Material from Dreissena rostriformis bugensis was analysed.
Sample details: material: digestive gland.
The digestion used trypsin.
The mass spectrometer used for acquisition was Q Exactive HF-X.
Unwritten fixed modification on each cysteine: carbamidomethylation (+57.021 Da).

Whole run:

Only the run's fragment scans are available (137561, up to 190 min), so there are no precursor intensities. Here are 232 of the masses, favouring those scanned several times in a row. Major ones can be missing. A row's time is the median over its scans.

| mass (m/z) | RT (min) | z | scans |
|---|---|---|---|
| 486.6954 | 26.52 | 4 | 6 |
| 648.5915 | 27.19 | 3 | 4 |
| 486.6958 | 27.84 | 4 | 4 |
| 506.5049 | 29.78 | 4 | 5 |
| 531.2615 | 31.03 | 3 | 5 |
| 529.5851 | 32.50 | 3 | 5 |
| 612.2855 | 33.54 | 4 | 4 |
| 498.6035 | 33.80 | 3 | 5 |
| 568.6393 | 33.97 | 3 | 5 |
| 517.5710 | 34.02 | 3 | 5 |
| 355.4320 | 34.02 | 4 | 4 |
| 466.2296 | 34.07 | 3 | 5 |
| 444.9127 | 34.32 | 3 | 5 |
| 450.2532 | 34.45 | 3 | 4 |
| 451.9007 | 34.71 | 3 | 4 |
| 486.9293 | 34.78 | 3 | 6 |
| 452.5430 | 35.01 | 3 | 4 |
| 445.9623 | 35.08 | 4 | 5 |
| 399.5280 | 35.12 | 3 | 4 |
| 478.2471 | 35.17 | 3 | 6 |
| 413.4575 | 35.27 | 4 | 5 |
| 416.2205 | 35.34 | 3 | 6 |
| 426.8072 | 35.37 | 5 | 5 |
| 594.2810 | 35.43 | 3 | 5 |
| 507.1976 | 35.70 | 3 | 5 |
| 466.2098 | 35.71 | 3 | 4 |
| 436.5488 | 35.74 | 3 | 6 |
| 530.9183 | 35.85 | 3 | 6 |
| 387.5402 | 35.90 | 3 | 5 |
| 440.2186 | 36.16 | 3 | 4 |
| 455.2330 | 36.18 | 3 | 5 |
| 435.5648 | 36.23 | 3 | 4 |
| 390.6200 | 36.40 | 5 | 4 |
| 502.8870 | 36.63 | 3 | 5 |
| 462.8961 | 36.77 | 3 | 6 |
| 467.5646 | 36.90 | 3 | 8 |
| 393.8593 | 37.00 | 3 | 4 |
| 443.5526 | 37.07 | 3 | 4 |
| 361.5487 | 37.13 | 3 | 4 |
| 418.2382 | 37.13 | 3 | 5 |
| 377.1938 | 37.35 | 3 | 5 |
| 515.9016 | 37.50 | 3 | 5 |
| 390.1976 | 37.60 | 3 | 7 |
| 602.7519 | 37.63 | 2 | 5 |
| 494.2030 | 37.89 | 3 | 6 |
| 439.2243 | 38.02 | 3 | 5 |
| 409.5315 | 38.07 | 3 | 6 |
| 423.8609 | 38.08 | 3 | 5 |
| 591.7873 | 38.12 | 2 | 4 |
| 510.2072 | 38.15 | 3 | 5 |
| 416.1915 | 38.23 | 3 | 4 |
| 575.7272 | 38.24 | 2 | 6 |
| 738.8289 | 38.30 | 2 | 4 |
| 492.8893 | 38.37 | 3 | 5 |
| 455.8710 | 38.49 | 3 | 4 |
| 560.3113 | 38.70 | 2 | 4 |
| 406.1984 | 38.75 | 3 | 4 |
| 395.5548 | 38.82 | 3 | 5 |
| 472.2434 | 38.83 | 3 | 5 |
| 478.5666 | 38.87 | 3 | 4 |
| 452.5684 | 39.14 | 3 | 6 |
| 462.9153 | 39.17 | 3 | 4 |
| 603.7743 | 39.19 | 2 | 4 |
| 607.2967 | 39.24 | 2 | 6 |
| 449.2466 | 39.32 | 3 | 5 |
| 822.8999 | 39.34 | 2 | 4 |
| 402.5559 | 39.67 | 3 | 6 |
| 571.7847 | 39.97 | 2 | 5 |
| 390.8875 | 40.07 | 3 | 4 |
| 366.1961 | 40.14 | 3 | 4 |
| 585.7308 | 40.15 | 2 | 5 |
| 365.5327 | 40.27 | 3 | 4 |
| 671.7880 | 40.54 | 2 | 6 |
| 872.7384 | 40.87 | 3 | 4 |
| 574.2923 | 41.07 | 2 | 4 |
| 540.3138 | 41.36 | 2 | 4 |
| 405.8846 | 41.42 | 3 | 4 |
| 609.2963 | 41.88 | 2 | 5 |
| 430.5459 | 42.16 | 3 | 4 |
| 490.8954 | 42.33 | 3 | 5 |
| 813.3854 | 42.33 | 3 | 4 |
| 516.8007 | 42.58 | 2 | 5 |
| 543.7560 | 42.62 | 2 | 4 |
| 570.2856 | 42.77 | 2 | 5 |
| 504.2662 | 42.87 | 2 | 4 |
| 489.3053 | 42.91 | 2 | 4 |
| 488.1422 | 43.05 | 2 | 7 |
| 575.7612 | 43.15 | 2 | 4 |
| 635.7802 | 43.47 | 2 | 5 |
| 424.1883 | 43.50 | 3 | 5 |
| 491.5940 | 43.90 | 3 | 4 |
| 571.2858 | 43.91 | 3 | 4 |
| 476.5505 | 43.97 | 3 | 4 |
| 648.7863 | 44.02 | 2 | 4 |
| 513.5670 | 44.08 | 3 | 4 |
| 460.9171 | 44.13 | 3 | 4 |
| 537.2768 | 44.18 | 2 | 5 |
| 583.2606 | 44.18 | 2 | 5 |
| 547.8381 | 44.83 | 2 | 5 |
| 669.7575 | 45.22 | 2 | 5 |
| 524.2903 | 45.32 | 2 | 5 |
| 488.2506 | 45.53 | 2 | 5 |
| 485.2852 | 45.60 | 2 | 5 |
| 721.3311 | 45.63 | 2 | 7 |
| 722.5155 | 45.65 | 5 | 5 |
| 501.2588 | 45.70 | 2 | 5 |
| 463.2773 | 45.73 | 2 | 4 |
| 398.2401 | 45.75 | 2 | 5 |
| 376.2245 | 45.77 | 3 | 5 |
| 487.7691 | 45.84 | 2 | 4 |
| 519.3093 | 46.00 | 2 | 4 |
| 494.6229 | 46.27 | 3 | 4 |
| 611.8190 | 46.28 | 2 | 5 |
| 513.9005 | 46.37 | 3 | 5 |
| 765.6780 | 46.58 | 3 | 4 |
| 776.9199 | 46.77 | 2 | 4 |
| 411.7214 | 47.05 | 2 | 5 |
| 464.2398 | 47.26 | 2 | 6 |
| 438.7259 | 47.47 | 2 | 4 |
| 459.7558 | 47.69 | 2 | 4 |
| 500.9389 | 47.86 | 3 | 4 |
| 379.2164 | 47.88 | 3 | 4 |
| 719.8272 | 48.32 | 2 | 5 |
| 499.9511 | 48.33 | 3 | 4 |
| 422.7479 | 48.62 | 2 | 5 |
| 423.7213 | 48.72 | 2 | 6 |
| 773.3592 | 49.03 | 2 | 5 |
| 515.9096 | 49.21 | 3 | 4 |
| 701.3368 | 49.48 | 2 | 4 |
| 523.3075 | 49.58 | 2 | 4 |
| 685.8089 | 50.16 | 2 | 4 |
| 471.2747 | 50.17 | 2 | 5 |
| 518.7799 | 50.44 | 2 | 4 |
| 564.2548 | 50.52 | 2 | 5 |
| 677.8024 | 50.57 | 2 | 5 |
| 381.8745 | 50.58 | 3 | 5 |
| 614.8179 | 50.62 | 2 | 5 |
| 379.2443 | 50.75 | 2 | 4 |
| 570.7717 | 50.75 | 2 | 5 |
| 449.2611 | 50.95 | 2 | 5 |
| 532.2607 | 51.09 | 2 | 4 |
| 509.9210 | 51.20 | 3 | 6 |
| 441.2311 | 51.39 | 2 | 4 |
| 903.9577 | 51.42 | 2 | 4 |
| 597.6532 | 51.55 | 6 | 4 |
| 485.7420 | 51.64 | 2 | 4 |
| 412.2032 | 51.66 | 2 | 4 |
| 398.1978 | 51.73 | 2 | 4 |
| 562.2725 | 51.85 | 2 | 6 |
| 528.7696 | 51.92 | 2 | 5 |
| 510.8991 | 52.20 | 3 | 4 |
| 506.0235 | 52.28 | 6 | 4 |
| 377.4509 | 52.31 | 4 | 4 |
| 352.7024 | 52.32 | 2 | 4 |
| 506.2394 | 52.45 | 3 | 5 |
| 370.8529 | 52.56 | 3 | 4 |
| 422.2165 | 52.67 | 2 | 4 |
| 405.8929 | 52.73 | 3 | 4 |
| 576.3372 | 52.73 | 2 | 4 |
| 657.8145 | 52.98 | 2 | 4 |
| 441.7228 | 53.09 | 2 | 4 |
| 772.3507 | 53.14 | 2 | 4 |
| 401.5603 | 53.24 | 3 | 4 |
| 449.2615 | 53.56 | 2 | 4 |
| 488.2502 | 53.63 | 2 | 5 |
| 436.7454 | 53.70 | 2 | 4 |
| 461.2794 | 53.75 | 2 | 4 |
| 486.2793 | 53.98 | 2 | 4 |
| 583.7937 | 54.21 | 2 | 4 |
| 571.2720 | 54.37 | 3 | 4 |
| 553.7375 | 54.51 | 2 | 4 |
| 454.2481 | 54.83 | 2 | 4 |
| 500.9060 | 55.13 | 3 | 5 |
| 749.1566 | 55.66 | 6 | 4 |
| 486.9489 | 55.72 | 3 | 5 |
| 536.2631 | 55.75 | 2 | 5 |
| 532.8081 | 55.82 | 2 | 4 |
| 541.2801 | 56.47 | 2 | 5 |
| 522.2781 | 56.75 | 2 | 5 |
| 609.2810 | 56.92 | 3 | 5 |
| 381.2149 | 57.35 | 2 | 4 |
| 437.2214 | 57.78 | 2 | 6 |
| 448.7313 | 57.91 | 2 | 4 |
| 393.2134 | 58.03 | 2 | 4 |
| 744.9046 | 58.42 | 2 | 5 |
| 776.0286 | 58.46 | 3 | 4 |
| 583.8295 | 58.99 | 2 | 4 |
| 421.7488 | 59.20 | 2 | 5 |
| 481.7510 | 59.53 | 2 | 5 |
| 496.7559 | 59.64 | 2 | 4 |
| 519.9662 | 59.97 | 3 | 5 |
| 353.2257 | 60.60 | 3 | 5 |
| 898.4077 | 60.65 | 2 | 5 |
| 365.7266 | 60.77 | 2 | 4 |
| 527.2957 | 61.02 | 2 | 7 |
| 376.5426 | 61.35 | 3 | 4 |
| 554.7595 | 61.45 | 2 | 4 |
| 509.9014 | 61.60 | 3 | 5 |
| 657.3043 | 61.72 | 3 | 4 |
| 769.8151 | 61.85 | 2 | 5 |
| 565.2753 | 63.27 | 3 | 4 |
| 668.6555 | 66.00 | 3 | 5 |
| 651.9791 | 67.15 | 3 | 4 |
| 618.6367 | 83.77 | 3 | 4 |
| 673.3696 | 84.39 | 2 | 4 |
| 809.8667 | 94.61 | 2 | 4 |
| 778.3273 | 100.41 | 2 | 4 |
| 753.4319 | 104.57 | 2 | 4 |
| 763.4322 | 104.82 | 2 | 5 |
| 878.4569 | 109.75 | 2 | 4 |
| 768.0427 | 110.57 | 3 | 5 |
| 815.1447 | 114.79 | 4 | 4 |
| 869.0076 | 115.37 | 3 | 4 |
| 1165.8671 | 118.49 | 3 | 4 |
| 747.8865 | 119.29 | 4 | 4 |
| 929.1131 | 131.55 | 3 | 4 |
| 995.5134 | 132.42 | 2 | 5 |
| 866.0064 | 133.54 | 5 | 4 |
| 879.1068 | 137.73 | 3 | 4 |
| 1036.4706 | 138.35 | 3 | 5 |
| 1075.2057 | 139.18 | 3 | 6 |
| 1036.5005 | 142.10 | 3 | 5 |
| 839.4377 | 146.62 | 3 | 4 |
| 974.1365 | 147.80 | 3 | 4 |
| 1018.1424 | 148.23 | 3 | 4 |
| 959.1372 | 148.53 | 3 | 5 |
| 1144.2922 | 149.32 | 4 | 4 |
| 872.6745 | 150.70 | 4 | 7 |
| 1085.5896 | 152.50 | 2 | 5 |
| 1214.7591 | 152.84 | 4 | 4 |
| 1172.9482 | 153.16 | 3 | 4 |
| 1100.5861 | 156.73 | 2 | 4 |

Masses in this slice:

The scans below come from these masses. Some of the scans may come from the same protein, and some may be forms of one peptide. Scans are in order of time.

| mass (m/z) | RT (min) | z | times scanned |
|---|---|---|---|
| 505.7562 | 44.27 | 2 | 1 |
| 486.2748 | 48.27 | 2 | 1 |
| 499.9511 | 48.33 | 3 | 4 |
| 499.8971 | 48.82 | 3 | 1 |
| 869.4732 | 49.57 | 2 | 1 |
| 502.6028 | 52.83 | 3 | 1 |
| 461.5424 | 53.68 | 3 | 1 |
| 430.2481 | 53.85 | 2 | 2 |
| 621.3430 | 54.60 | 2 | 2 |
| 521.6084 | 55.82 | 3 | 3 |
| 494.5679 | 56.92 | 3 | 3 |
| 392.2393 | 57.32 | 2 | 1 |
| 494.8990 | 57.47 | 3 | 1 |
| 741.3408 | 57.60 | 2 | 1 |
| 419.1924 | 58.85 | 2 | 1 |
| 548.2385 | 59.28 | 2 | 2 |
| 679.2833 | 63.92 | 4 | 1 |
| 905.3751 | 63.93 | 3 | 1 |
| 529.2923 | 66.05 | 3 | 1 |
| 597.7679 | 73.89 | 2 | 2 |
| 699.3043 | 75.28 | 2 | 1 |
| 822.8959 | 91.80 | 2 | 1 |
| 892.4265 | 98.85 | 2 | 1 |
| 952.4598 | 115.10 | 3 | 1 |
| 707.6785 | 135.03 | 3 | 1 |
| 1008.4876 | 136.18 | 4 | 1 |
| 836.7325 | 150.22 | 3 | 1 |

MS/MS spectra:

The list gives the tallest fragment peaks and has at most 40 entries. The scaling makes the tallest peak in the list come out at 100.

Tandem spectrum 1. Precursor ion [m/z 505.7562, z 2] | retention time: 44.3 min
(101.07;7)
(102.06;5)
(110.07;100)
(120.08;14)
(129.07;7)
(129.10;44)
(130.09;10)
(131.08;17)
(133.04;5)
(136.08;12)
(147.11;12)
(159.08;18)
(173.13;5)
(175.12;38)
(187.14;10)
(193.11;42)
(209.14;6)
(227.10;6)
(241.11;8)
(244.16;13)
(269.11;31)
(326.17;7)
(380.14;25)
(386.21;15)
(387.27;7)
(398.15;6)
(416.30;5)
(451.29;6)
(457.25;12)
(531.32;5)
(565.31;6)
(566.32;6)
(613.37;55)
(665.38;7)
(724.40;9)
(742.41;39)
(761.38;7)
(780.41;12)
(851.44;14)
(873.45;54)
Candidates, best first:
  HMEPEVLR, 0.99
From: Small ribosomal subunit protein uS9 (DPMN_006283, A0A9D4MRP1, Dreissena polymorpha)
Fragment ions:
175.12: y1+
387.27: y3+
613.37: y5+
742.41: y6+
873.45: y7+
269.11: b2+
398.15: b3+
724.40: y6-H2O+
380.14: b3-H2O+
241.11: a2+
227.10: int. EP
326.17: int. PEV
102.06: imm(E)
110.07: imm(H)

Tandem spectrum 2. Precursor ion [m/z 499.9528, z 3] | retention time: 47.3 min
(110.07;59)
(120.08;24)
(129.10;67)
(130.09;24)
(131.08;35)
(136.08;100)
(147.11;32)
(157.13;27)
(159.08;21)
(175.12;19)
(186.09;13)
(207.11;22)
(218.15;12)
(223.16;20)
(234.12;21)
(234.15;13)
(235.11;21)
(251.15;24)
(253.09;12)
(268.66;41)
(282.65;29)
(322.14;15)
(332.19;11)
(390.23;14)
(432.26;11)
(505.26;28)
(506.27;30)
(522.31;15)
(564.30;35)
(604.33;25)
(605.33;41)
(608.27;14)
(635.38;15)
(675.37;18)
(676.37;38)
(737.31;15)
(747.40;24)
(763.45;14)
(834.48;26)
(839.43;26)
Candidates, best first:
  VRGGGHVAQIYAIR with an M+1 precursor, 0.99
From: Small ribosomal subunit protein uS9 (DPMN_006283, A0A9D4MRP1, Dreissena polymorpha)
Fragment ions:
175.12: y1+
522.31: y4+
635.38: y5+
763.45: y6+
834.48: y7+
564.30: b6+
282.65: b6++
332.19: b7++
605.33: b12++
120.08: b2-NH3++
110.07: imm(H)
136.08: imm(Y)

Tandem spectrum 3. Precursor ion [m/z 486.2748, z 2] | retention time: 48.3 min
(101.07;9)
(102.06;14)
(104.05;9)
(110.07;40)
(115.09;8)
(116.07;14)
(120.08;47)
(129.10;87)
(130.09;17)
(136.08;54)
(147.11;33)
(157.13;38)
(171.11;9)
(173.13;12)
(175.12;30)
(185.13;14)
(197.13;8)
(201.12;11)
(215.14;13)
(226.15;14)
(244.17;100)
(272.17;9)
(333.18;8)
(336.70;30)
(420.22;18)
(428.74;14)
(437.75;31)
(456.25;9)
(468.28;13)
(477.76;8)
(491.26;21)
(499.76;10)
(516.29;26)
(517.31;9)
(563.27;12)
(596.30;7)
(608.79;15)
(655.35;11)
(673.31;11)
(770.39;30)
Candidates, best first:
  DLARPFPR, 0.55
From: Kinesin-like protein unc-104 (DPMN_100953, A0A9D4R9L7, Dreissena polymorpha), if the peptide is right
Fragment ions:
175.12: y1+
272.17: y2+
516.29: y4+
336.70: y5++
456.25: b4+
201.12: a2+
477.76: precursor-NH3++
120.08: imm(F)

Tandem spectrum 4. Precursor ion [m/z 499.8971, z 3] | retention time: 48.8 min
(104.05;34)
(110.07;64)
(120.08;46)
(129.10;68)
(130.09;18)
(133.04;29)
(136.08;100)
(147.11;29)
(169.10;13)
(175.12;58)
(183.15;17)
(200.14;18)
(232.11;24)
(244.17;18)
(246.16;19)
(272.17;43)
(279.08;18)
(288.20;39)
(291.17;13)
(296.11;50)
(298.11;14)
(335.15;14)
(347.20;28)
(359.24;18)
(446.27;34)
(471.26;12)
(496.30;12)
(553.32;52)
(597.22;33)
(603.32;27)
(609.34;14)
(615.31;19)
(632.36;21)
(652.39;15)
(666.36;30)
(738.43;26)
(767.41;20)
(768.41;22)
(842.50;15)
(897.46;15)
Candidates, best first:
  VM(ox)RDDFDGGSLNR, 0.60
From: GH16 domain-containing protein (DPMN_101524, A0A9D4LL99, Dreissena polymorpha), if the peptide is right
Fragment ions:
175.12: y1+
603.32: y6+
471.26: y4-H2O+
104.05: imm(M)
120.08: imm(F)

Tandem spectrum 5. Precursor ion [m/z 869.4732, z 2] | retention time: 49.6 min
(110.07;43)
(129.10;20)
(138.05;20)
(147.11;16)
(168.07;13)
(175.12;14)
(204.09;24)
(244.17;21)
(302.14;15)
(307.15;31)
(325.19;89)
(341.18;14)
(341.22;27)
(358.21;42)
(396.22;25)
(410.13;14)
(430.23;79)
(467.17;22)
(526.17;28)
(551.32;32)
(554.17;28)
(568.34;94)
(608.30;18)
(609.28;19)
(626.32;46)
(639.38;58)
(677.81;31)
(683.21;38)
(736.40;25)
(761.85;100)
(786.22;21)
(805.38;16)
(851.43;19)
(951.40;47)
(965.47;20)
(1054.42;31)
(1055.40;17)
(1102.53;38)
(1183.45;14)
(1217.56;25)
Candidates, best first: unidentified

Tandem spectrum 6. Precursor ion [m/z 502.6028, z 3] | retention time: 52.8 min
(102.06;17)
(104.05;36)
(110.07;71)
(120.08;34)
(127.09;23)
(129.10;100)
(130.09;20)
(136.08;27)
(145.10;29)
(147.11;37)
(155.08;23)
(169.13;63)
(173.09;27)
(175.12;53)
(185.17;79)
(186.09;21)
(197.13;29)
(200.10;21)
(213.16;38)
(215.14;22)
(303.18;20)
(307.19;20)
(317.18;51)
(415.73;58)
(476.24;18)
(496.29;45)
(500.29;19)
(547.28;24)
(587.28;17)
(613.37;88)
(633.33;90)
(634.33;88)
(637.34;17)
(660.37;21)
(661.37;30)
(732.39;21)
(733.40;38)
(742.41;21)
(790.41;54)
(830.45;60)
Against scan 1, the neutral mass is about 495.29 Da heavier. Shared peaks include that scan's y1+, y5+ and y6+.
Candidates, best first:
  RPIEHMEPEVLR, 0.80
From: Small ribosomal subunit protein uS9 (DPMN_006283, A0A9D4MRP1, Dreissena polymorpha), if the peptide is right
Fragment ions:
175.12: y1+
613.37: y5+
307.19: y5++
742.41: y6+
496.29: b4+
317.18: b5++
102.06: imm(E)
104.05: imm(M)
110.07: imm(H)

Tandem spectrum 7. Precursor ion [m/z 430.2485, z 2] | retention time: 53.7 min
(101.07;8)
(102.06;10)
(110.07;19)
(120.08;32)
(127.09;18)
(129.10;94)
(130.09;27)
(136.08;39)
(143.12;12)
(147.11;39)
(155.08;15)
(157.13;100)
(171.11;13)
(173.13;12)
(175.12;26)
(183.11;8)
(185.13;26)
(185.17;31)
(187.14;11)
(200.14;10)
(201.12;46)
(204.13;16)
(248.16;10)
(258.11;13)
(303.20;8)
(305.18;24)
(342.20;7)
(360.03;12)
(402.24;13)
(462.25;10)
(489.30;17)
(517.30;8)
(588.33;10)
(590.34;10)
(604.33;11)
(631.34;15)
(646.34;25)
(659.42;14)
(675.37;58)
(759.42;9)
Candidates, best first:
  VIEVDGVK with an M+1 precursor, 0.85
Fragment ions:
147.11: y1+
303.20: y3+
517.30: y5+
646.34: y6+
759.42: y7+
342.20: b3+
129.10: y1-H2O+
130.09: y1-NH3+
185.17: a2+
102.06: imm(E)

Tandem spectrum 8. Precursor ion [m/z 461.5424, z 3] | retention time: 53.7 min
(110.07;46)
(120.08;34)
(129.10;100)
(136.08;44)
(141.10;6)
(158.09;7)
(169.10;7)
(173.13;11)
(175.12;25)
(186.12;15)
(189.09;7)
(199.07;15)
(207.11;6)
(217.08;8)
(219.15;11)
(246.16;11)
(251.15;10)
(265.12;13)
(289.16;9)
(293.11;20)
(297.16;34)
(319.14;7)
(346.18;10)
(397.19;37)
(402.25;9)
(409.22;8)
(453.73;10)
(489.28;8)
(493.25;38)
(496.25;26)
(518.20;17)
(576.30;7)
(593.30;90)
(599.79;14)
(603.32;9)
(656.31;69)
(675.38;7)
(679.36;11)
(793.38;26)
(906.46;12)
Candidates, best first:
  MRDDFDGGSLNR, 0.90
From: GH16 domain-containing protein (DPMN_101524, A0A9D4LL99, Dreissena polymorpha)
Fragment ions:
175.12: y1+
289.16: y2+
402.25: y3+
489.28: y4+
603.32: y6+
518.20: b4+
158.09: y1-NH3+
120.08: imm(F)

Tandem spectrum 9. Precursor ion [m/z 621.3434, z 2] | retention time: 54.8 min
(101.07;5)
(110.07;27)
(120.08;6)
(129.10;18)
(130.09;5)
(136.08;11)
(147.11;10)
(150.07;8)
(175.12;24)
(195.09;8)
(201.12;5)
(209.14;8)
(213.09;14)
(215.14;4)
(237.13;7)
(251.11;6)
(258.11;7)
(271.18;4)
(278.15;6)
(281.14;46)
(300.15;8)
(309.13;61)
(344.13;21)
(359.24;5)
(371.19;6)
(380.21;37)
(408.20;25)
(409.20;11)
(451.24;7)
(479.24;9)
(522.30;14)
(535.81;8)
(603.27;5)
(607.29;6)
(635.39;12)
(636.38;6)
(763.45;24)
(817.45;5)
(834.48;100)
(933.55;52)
Candidates, best first:
  GGGHVAQIYAIR, 0.99
From: Small ribosomal subunit protein uS9 (DPMN_006283, A0A9D4MRP1, Dreissena polymorpha)
Fragment ions:
175.12: y1+
359.24: y3+
522.30: y4+
635.39: y5+
763.45: y6+
834.48: y7+
933.55: y8+
535.81: y9++
309.13: b4+
408.20: b5+
479.24: b6+
607.29: b7+
271.18: y2-NH3+
817.45: y7-NH3+
281.14: a4+
380.21: a5+
451.24: a6+
195.09: int. GH
209.14: int. HV-CO
237.13: int. HV
101.07: imm(Q)
110.07: imm(H)
136.08: imm(Y)

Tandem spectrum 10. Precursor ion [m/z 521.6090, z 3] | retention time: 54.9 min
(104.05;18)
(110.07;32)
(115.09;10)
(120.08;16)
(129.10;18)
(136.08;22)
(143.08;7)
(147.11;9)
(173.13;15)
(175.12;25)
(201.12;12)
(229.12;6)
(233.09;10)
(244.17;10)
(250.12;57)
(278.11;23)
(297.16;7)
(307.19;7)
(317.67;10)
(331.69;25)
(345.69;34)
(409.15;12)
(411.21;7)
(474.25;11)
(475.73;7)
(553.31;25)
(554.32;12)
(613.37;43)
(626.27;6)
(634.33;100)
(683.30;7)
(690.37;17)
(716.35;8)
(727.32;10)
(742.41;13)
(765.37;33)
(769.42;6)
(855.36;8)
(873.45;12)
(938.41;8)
Relative to scan 1, this peptide measures about 552.31 Da heavier. Recurring here: scan 1's y1+, y5+, y6+ and y7+.
Candidates, best first:
  GRPIEHMEPEVLR, 0.90
From: Small ribosomal subunit protein uS9 (DPMN_006283, A0A9D4MRP1, Dreissena polymorpha)
Fragment ions:
175.12: y1+
613.37: y5+
307.19: y5++
742.41: y6+
873.45: y7+
553.31: b5+
690.37: b6+
345.69: b6++
411.21: b7++
475.73: b8++
104.05: imm(M)
110.07: imm(H)

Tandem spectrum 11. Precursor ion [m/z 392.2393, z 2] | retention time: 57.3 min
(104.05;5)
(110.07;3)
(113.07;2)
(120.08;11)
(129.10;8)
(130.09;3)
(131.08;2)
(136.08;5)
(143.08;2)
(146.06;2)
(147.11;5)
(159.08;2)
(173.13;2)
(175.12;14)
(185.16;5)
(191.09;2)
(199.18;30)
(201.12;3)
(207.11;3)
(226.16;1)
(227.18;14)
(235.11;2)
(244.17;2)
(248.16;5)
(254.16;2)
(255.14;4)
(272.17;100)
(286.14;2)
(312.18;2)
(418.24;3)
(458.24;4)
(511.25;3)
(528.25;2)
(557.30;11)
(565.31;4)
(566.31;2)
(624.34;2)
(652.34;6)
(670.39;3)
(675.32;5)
Candidates, best first:
  LLVADPR, 0.98
From: Small ribosomal subunit protein uS9 (DPMN_006283, A0A9D4MRP1, Dreissena polymorpha)
Fragment ions:
175.12: y1+
272.17: y2+
458.24: y4+
557.30: y5+
670.39: y6+
227.18: b2+
254.16: y2-H2O+
255.14: y2-NH3+
199.18: a2+
286.14: int. VAD

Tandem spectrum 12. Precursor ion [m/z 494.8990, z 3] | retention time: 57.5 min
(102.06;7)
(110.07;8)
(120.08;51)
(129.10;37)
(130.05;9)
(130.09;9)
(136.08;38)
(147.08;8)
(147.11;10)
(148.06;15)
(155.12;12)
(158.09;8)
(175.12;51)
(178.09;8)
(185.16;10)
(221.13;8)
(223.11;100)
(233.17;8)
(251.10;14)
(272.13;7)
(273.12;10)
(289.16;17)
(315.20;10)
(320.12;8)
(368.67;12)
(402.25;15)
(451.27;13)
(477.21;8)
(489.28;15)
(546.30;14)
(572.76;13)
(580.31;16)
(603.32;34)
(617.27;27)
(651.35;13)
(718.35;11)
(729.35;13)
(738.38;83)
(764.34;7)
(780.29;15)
Candidates, best first:
  VMRDDFDGGSLNR with an M+1 precursor, 0.99
From: GH16 domain-containing protein (DPMN_101524, A0A9D4LL99, Dreissena polymorpha)
Fragment ions:
175.12: y1+
289.16: y2+
402.25: y3+
489.28: y4+
546.30: y5+
603.32: y6+
718.35: y7+
617.27: b5+
764.34: b6+
158.09: y1-NH3+
272.13: y2-NH3+
320.12: int. FDG
120.08: imm(F)

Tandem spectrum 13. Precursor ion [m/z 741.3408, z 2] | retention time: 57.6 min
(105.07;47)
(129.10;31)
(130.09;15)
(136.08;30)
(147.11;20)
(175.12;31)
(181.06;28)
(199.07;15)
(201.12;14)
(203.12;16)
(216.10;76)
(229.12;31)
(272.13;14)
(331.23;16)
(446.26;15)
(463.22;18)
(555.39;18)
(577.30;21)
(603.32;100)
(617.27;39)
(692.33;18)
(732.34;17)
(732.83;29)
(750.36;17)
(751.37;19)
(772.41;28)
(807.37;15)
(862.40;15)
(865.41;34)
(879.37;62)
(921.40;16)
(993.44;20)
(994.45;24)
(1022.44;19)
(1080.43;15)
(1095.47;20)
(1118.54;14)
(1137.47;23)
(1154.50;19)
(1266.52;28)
Against scan 8, the neutral mass is about 99.06 Da heavier. Shared peaks include scan 8's y1+ and y6+. Moved by the same mass: scan 8's b4+ to 617.27 (b5+ here).
Candidates, best first:
  VMRDDFDGGSLNR, 0.90
From: GH16 domain-containing protein (DPMN_101524, A0A9D4LL99, Dreissena polymorpha)
Fragment ions:
175.12: y1+
603.32: y6+
865.41: y8+
1095.47: y10+
617.27: b5+
879.37: b7+
1080.43: b10+
272.13: y2-NH3+
203.12: a2+
732.34: precursor-H2O++
732.83: precursor-NH3++

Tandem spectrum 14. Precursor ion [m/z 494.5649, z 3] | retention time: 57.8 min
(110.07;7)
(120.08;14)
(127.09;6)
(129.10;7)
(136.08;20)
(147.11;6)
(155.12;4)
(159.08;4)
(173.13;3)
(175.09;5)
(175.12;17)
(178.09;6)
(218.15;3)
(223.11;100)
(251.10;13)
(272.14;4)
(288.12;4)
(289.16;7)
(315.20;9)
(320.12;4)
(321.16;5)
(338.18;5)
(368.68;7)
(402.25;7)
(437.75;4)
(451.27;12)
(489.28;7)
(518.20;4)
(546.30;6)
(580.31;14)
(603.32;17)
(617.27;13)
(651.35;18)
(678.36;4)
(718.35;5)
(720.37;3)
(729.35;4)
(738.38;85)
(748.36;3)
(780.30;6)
Same neutral mass as scan 13, at another charge and at about the same time. Shared peaks include that scan's b5+, y1+ and y6+.
Candidates, best first:
  VMRDDFDGGSLNR, 0.99
From: GH16 domain-containing protein (DPMN_101524, A0A9D4LL99, Dreissena polymorpha)
Fragment ions:
175.12: y1+
289.16: y2+
402.25: y3+
489.28: y4+
546.30: y5+
603.32: y6+
718.35: y7+
617.27: b5+
272.14: y2-NH3+
320.12: int. FDG
518.20: int. MRDD
120.08: imm(F)

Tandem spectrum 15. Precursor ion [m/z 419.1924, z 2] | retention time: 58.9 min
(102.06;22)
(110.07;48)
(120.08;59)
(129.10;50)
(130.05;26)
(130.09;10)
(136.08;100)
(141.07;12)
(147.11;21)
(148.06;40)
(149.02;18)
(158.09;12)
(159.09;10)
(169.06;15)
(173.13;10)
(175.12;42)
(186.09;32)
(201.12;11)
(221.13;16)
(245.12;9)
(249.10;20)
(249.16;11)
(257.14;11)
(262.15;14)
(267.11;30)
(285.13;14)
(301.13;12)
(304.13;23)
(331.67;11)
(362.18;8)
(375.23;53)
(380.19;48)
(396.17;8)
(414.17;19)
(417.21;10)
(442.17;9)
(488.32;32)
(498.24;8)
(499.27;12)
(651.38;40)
Candidates, best first: unassigned

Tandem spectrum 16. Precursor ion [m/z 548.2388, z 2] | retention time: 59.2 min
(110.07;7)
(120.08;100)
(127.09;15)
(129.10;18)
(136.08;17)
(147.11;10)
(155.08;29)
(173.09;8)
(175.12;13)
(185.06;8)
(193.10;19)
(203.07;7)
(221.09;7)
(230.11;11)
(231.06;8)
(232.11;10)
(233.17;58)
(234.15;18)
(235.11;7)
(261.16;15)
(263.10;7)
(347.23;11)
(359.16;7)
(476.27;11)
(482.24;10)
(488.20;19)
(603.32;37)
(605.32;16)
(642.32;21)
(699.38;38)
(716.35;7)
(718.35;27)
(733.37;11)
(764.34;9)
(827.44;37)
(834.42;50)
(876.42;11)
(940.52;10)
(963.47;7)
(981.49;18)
Relative to scan 8, this peptide measures about 287.14 Da lighter. Shared peaks include that scan's y1+ and y6+. Moved by the same mass: scan 8's b4+ to 231.06 (b2+ here).
Candidates, best first:
  DDFDGGSLNR, 0.90
From: GH16 domain-containing protein (DPMN_101524, A0A9D4LL99, Dreissena polymorpha)
Fragment ions:
175.12: y1+
603.32: y6+
718.35: y7+
231.06: b2+
203.07: a2+
120.08: imm(F)

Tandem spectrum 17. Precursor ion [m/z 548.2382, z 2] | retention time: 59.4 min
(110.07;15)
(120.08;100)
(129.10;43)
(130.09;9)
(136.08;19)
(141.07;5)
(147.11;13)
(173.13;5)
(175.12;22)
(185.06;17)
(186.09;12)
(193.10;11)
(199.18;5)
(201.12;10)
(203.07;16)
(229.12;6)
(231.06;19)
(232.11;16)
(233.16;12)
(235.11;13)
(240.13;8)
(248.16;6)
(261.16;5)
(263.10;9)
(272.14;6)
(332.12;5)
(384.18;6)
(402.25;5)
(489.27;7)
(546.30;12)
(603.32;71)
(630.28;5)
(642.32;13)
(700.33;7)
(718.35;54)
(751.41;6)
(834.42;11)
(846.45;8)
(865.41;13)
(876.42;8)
The same precursor as scan 16 and at about the same time. The peaks in common include scan 16's b2+, y1+, y6+ and y7+.
Candidates, best first:
  DDFDGGSLNR, 0.99
From: GH16 domain-containing protein (DPMN_101524, A0A9D4LL99, Dreissena polymorpha)
Fragment ions:
175.12: y1+
402.25: y3+
489.27: y4+
546.30: y5+
603.32: y6+
718.35: y7+
865.41: y8+
231.06: b2+
272.14: y2-NH3+
700.33: y7-H2O+
203.07: a2+
173.13: int. SL-CO
201.12: int. SL
235.11: int. DF-CO
263.10: int. DF
120.08: imm(F)

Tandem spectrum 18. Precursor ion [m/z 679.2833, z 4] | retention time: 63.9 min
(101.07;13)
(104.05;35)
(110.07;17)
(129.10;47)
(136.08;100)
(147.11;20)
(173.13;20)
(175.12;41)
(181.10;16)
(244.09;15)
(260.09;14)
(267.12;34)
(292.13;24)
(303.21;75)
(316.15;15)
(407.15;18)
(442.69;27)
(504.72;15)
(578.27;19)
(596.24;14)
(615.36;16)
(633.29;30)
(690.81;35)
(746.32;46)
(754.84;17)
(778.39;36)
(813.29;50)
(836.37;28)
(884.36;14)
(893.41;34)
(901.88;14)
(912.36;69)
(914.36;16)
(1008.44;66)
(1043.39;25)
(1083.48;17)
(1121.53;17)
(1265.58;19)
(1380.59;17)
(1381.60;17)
Candidates, best first:
  SQHQDCGVMYQDGSIDDVTCDKR, 0.99
From: C-type lectin domain-containing protein (DPMN_163141, A0A9D4IUX4, Dreissena polymorpha)
Fragment ions:
175.12: y1+
303.21: y2+
578.27: y4+
778.39: y6+
893.41: y7+
1008.44: y8+
504.72: y8++
1121.53: y9+
1265.58: y11+
633.29: y11++
1380.59: y12+
690.81: y12++
754.84: y13++
836.37: y14++
901.88: y15++
596.24: b5+
813.29: b7+
407.15: b7++
912.36: b8+
1043.39: b9+
746.32: y13-NH3++
884.36: a8+
244.09: int. QD
260.09: int. DGS
292.13: int. YQ
316.15: int. SID
101.07: imm(Q)
104.05: imm(M)
110.07: imm(H)
136.08: imm(Y)
1381.60: y12+ isotope

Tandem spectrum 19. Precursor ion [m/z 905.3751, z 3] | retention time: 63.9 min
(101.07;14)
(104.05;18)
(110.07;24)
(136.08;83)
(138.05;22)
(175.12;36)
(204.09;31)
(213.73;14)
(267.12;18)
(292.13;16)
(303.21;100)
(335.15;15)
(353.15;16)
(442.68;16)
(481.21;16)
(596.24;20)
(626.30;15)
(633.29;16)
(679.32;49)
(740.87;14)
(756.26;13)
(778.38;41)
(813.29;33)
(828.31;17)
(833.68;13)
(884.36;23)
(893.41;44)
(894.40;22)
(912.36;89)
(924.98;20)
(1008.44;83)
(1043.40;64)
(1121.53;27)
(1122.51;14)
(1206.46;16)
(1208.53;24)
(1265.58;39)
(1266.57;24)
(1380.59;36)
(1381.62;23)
Same neutral mass as scan 18, at another charge and at about the same time. Recurring here: scan 18's y2+, y6+, y7+, y8+, y9+, y11+, y11++ and y12+.
Candidates, best first:
  SQHQDCGVMYQDGSIDDVTCDKR, 0.99
From: C-type lectin domain-containing protein (DPMN_163141, A0A9D4IUX4, Dreissena polymorpha)
Fragment ions:
175.12: y1+
303.21: y2+
679.32: y5+
778.38: y6+
893.41: y7+
1008.44: y8+
1121.53: y9+
1265.58: y11+
633.29: y11++
1380.59: y12+
833.68: y21+++
353.15: b3+
481.21: b4+
596.24: b5+
756.26: b6+
813.29: b7+
912.36: b8+
1043.40: b9+
1206.46: b10+
335.15: b3-H2O+
884.36: a8+
292.13: int. YQ
101.07: imm(Q)
104.05: imm(M)
110.07: imm(H)
136.08: imm(Y)

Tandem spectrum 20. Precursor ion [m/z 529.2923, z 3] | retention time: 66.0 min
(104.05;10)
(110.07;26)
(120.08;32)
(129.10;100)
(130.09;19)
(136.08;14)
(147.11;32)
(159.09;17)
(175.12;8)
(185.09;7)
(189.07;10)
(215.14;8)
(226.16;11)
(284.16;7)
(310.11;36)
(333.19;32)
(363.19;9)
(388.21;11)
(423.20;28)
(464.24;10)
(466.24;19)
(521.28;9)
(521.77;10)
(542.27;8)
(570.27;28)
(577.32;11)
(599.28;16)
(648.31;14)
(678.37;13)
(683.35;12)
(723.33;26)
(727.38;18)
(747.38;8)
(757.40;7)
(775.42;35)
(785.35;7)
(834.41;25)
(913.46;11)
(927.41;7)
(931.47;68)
Candidates, best first:
  DGHLFIKPTLTSEK, 0.99
From: GH16 domain-containing protein (DPMN_101524, A0A9D4LL99, Dreissena polymorpha)
Fragment ions:
147.11: y1+
363.19: y3+
464.24: y4+
577.32: y5+
678.37: y6+
775.42: y7+
388.21: y7++
310.11: b3+
423.20: b4+
570.27: b5+
683.35: b6+
129.10: y1-H2O+
130.09: y1-NH3+
757.40: y7-H2O+
542.27: a5+
110.07: imm(H)
120.08: imm(F)

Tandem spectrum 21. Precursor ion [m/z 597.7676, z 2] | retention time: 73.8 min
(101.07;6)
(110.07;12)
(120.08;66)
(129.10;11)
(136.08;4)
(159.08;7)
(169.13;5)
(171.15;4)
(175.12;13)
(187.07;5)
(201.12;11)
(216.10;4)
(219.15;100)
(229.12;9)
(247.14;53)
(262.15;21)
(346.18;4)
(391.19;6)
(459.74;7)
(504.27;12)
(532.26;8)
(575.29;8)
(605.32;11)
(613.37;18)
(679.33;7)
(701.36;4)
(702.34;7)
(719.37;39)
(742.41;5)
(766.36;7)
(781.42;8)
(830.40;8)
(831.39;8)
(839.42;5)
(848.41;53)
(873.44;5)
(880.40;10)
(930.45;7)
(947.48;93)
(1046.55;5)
Candidates, best first:
  DAQNSFWNGR, 0.99
From: a variant or close relative of GH16 domain-containing protein (DPMN_101524, A0A9D4LL99, Dreissena polymorpha)
Fragment ions:
175.12: y1+
346.18: y3+
532.26: y4+
679.33: y5+
766.36: y6+
880.40: y7+
187.07: b2+
159.08: a2+
101.07: imm(Q)
120.08: imm(F)
Another precursor seems to contribute: FVVENTLESR, charge 2, m/z 597.31; its peaks: b2+ 247.14, y2+ 262.15, y3+ 391.19, y4+ 504.27, y5+ 605.32, y6+ 719.37, y7+ 848.41, y8+ 947.48, y9+ 1046.55

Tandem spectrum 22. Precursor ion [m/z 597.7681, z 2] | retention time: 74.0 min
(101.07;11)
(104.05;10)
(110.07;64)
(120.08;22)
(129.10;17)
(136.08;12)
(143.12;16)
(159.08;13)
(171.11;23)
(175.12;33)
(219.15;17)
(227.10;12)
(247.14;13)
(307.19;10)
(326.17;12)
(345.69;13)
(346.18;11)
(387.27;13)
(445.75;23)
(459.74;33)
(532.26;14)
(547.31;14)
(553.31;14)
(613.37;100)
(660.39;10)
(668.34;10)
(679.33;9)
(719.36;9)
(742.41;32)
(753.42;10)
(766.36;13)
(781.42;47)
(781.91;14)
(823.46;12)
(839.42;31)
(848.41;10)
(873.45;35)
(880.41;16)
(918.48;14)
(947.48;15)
The same precursor as scan 21 and at about the same time. Recurring here: that scan's y1+, y3+, y4+, y5+, y6+ and y7+.
Candidates, best first:
  DAQNSFWNGR, 0.99
From: a variant or close relative of GH16 domain-containing protein (DPMN_101524, A0A9D4LL99, Dreissena polymorpha)
Fragment ions:
175.12: y1+
346.18: y3+
532.26: y4+
679.33: y5+
766.36: y6+
880.41: y7+
159.08: a2+
101.07: imm(Q)
120.08: imm(F)

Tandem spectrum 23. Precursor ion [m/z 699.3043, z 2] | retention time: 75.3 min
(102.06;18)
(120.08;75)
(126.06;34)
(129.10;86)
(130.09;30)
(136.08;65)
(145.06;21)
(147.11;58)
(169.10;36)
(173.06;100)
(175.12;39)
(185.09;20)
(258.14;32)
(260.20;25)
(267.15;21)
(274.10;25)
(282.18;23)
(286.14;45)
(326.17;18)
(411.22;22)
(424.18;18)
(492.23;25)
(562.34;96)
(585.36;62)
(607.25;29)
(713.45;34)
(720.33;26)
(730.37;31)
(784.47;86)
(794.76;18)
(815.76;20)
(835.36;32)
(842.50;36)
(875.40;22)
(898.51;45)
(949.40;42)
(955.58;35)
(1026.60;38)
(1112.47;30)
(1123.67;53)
Candidates, best first:
  DGLYNDLDCNAK, 0.99
From: C-type lectin domain-containing protein (DPMN_163141, A0A9D4IUX4, Dreissena polymorpha)
Fragment ions:
147.11: y1+
492.23: y4+
607.25: y5+
720.33: y6+
835.36: y7+
949.40: y8+
1112.47: y9+
173.06: b2+
286.14: b3+
129.10: y1-H2O+
130.09: y1-NH3+
145.06: a2+
258.14: a3+
136.08: imm(Y)

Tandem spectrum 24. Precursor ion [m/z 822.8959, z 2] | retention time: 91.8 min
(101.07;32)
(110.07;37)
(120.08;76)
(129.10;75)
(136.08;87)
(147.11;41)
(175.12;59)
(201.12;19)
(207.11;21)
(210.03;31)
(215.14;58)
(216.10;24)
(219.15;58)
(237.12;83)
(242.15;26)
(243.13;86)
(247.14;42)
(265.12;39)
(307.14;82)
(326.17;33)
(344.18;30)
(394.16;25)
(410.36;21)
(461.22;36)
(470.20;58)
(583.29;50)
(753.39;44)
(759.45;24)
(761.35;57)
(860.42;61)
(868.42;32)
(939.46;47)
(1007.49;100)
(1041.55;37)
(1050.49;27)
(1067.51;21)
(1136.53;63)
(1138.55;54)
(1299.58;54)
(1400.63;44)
Candidates, best first:
  LETYAQADGILYCK, 0.99
From: LIM zinc-binding domain-containing protein (DPMN_147366, A0A9D4F9R5, Dreissena polymorpha)
Fragment ions:
147.11: y1+
307.14: y2+
470.20: y3+
583.29: y4+
753.39: y6+
868.42: y7+
939.46: y8+
1067.51: y9+
1138.55: y10+
243.13: b2+
344.18: b3+
129.10: y1-H2O+
1050.49: y9-NH3+
326.17: b3-H2O+
215.14: a2+
101.07: imm(Q)
136.08: imm(Y)

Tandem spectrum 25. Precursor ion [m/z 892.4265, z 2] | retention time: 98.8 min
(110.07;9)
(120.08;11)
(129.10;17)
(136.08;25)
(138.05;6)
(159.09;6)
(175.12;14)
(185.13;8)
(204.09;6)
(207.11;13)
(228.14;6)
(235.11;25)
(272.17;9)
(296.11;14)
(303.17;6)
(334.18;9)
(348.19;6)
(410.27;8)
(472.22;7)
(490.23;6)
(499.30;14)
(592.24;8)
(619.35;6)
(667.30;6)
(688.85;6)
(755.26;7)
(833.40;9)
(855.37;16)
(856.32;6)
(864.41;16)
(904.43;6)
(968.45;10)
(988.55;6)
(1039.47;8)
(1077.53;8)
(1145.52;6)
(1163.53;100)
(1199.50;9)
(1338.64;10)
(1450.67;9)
Candidates, best first:
  SFVSSLPSDYSDVQPR, 0.99
From: Mitochondrial fission factor (DPMN_069440, A0A9D3Z1H8, Dreissena polymorpha)
Fragment ions:
175.12: y1+
272.17: y2+
499.30: y4+
490.23: y8++
1163.53: y10+
235.11: b2+
334.18: b3+
1145.52: y10-H2O+
207.11: a2+
228.14: int. VQ
120.08: imm(F)
136.08: imm(Y)

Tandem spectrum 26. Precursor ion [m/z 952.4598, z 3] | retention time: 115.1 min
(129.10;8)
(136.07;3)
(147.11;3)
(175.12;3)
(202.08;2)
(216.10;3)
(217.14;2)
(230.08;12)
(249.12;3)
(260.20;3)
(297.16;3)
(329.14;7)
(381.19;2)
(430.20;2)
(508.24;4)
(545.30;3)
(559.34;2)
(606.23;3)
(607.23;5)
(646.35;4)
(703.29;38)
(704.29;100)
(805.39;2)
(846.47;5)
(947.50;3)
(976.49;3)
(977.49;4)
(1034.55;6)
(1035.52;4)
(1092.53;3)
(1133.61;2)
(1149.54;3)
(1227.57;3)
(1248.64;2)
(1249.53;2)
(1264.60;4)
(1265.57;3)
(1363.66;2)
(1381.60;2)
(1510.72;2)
Candidates, best first:
  NDVTQDLDASTGKFDDVSTSLTEIQR, 0.99
From: Peptidase C45 hydrolase domain-containing protein (DPMN_192295, A0A9D3Y4J3, Dreissena polymorpha)
Fragment ions:
175.12: y1+
545.30: y4+
646.35: y5+
846.47: y7+
947.50: y8+
1034.55: y9+
1133.61: y10+
1248.64: y11+
1363.66: y12+
1510.72: y13+
1149.54: y21++
230.08: b2+
329.14: b3+
430.20: b4+
202.08: a2+

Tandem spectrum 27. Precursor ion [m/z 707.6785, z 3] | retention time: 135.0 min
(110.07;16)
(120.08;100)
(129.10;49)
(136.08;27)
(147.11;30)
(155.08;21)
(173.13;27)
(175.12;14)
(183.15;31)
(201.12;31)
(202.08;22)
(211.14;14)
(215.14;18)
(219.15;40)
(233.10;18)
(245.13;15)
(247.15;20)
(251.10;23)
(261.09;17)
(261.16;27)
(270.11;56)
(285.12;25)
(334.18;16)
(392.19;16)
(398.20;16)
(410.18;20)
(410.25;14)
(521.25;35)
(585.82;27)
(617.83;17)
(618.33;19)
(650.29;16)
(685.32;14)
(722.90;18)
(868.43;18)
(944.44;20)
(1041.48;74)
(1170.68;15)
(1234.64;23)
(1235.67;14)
Candidates, best first:
  FVSYVTPGDLPGFNYAMNK with an M+1 precursor, 0.90
From: Peptidase C45 hydrolase domain-containing protein (DPMN_192295, A0A9D3Y4J3, Dreissena polymorpha)
Fragment ions:
147.11: y1+
261.16: y2+
392.19: y3+
944.44: y8+
1041.48: y9+
521.25: y9++
247.15: b2+
334.18: b3+
129.10: y1-H2O+
219.15: a2+
270.11: int. PGD
650.29: int. PGFNYA
120.08: imm(F)
136.08: imm(Y)

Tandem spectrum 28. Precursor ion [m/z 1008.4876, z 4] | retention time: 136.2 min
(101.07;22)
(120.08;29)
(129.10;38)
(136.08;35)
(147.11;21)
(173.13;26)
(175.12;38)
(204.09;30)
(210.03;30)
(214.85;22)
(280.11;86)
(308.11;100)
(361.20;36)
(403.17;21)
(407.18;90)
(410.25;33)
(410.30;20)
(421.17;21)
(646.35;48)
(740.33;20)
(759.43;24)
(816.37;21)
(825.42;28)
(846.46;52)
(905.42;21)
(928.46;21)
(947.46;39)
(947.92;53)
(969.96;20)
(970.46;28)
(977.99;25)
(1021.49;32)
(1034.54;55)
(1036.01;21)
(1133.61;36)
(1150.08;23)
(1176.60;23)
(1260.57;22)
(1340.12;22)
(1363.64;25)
Relative to scan 26, the neutral mass is about 1175.56 Da heavier. Recurring here: that scan's y1+, y5+, y7+, y9+ and y10+.
Candidates, best first:
  CFVVDVTINKNDVTQDLDASTGKFDDVSTSLTEIQR, 0.90
From: Peptidase C45 hydrolase domain-containing protein (DPMN_192295, A0A9D3Y4J3, Dreissena polymorpha)
Fragment ions:
175.12: y1+
646.35: y5+
759.43: y6+
846.46: y7+
1034.54: y9+
1133.61: y10+
977.99: y18++
308.11: b2+
407.18: b3+
1176.60: b10+
280.11: a2+
101.07: imm(Q)
120.08: imm(F)

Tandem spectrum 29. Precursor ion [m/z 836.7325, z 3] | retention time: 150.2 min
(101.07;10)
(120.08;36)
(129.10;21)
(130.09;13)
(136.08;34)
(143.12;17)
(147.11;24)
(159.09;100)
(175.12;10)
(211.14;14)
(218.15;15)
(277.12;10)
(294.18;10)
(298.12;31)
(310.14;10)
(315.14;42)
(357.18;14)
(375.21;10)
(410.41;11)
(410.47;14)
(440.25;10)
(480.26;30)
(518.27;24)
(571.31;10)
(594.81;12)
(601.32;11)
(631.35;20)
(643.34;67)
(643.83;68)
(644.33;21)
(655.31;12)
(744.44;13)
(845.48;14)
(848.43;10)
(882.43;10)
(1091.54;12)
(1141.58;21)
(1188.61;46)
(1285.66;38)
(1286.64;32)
Candidates, best first: no peptide assigned

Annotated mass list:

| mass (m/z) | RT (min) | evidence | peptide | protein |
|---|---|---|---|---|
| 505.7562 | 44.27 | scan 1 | HMEPEVLR | Small ribosomal subunit protein uS9 (A0A9D4MRP1) |
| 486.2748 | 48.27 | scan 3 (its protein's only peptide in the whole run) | DLARPFPR (uncertain) | Kinesin-like protein unc-104 (A0A9D4R9L7), if the peptide is right (rests on one peptide) |
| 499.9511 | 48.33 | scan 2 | VRGGGHVAQIYAIR with an M+1 precursor | Small ribosomal subunit protein uS9 (A0A9D4MRP1) |
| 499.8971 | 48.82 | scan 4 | VM(ox)RDDFDGGSLNR (uncertain) | GH16 domain-containing protein (A0A9D4LL99), if the peptide is right |
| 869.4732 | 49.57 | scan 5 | unknown | - |
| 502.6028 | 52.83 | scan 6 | RPIEHMEPEVLR (uncertain) | Small ribosomal subunit protein uS9 (A0A9D4MRP1), if the peptide is right |
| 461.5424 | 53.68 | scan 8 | MRDDFDGGSLNR | GH16 domain-containing protein (A0A9D4LL99) |
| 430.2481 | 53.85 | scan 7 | VIEVDGVK with an M+1 precursor | - |
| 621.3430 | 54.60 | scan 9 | GGGHVAQIYAIR | Small ribosomal subunit protein uS9 (A0A9D4MRP1) |
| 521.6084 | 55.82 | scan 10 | GRPIEHMEPEVLR | Small ribosomal subunit protein uS9 (A0A9D4MRP1) |
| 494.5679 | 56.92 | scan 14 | VMRDDFDGGSLNR | GH16 domain-containing protein (A0A9D4LL99) |
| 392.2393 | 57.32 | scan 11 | LLVADPR | Small ribosomal subunit protein uS9 (A0A9D4MRP1) |
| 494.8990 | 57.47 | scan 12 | VMRDDFDGGSLNR with an M+1 precursor | GH16 domain-containing protein (A0A9D4LL99) |
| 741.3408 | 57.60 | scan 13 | VMRDDFDGGSLNR | GH16 domain-containing protein (A0A9D4LL99) |
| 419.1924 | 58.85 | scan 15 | unknown | - |
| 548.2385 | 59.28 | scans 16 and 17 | DDFDGGSLNR | GH16 domain-containing protein (A0A9D4LL99) |
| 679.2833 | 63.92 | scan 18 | SQHQDCGVMYQDGSIDDVTCDKR | C-type lectin domain-containing protein (A0A9D4IUX4) |
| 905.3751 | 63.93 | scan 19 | SQHQDCGVMYQDGSIDDVTCDKR | C-type lectin domain-containing protein (A0A9D4IUX4) |
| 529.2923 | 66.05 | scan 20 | DGHLFIKPTLTSEK | GH16 domain-containing protein (A0A9D4LL99) |
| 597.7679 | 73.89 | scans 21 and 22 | DAQNSFWNGR | a variant or close relative of GH16 domain-containing protein (A0A9D4LL99) |
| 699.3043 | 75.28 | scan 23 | DGLYNDLDCNAK | C-type lectin domain-containing protein (A0A9D4IUX4) |
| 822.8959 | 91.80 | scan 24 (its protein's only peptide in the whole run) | LETYAQADGILYCK | LIM zinc-binding domain-containing protein (A0A9D4F9R5) (rests on one peptide) |
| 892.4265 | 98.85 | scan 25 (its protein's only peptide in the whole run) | SFVSSLPSDYSDVQPR | Mitochondrial fission factor (A0A9D3Z1H8) (rests on one peptide) |
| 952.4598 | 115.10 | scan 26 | NDVTQDLDASTGKFDDVSTSLTEIQR | Peptidase C45 hydrolase domain-containing protein (A0A9D3Y4J3) |
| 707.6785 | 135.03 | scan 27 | FVSYVTPGDLPGFNYAMNK with an M+1 precursor | Peptidase C45 hydrolase domain-containing protein (A0A9D3Y4J3) |
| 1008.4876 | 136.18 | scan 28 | CFVVDVTINKNDVTQDLDASTGKFDDVSTSLTEIQR | Peptidase C45 hydrolase domain-containing protein (A0A9D3Y4J3) |
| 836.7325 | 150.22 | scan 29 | unknown | - |

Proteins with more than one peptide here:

- Scans 1, 2, 9, 10 and 11: 5 peptides of Small ribosomal subunit protein uS9 (DPMN_006283, A0A9D4MRP1, Dreissena polymorpha). These scans cover residues 36-48, 72-85 and 119-125 of its 146 residues. Scan 6 may belong here too.
- Scans 8, 12, 13, 14, 16, 17, 20, 21 and 22: 5 peptides of GH16 domain-containing protein (DPMN_101524, A0A9D4LL99, Dreissena polymorpha) or of its close relatives. Scan 4 may belong here too.
- Scans 18, 19 and 23: 2 peptides of C-type lectin domain-containing protein (DPMN_163141, A0A9D4IUX4, Dreissena polymorpha). These scans cover residues 285-307 and 429-440 of its 640 residues.
- Scans 26, 27 and 28: 3 peptides of Peptidase C45 hydrolase domain-containing protein (DPMN_192295, A0A9D3Y4J3, Dreissena polymorpha). These scans cover residues 16-51 and 60-78 of its 187 residues.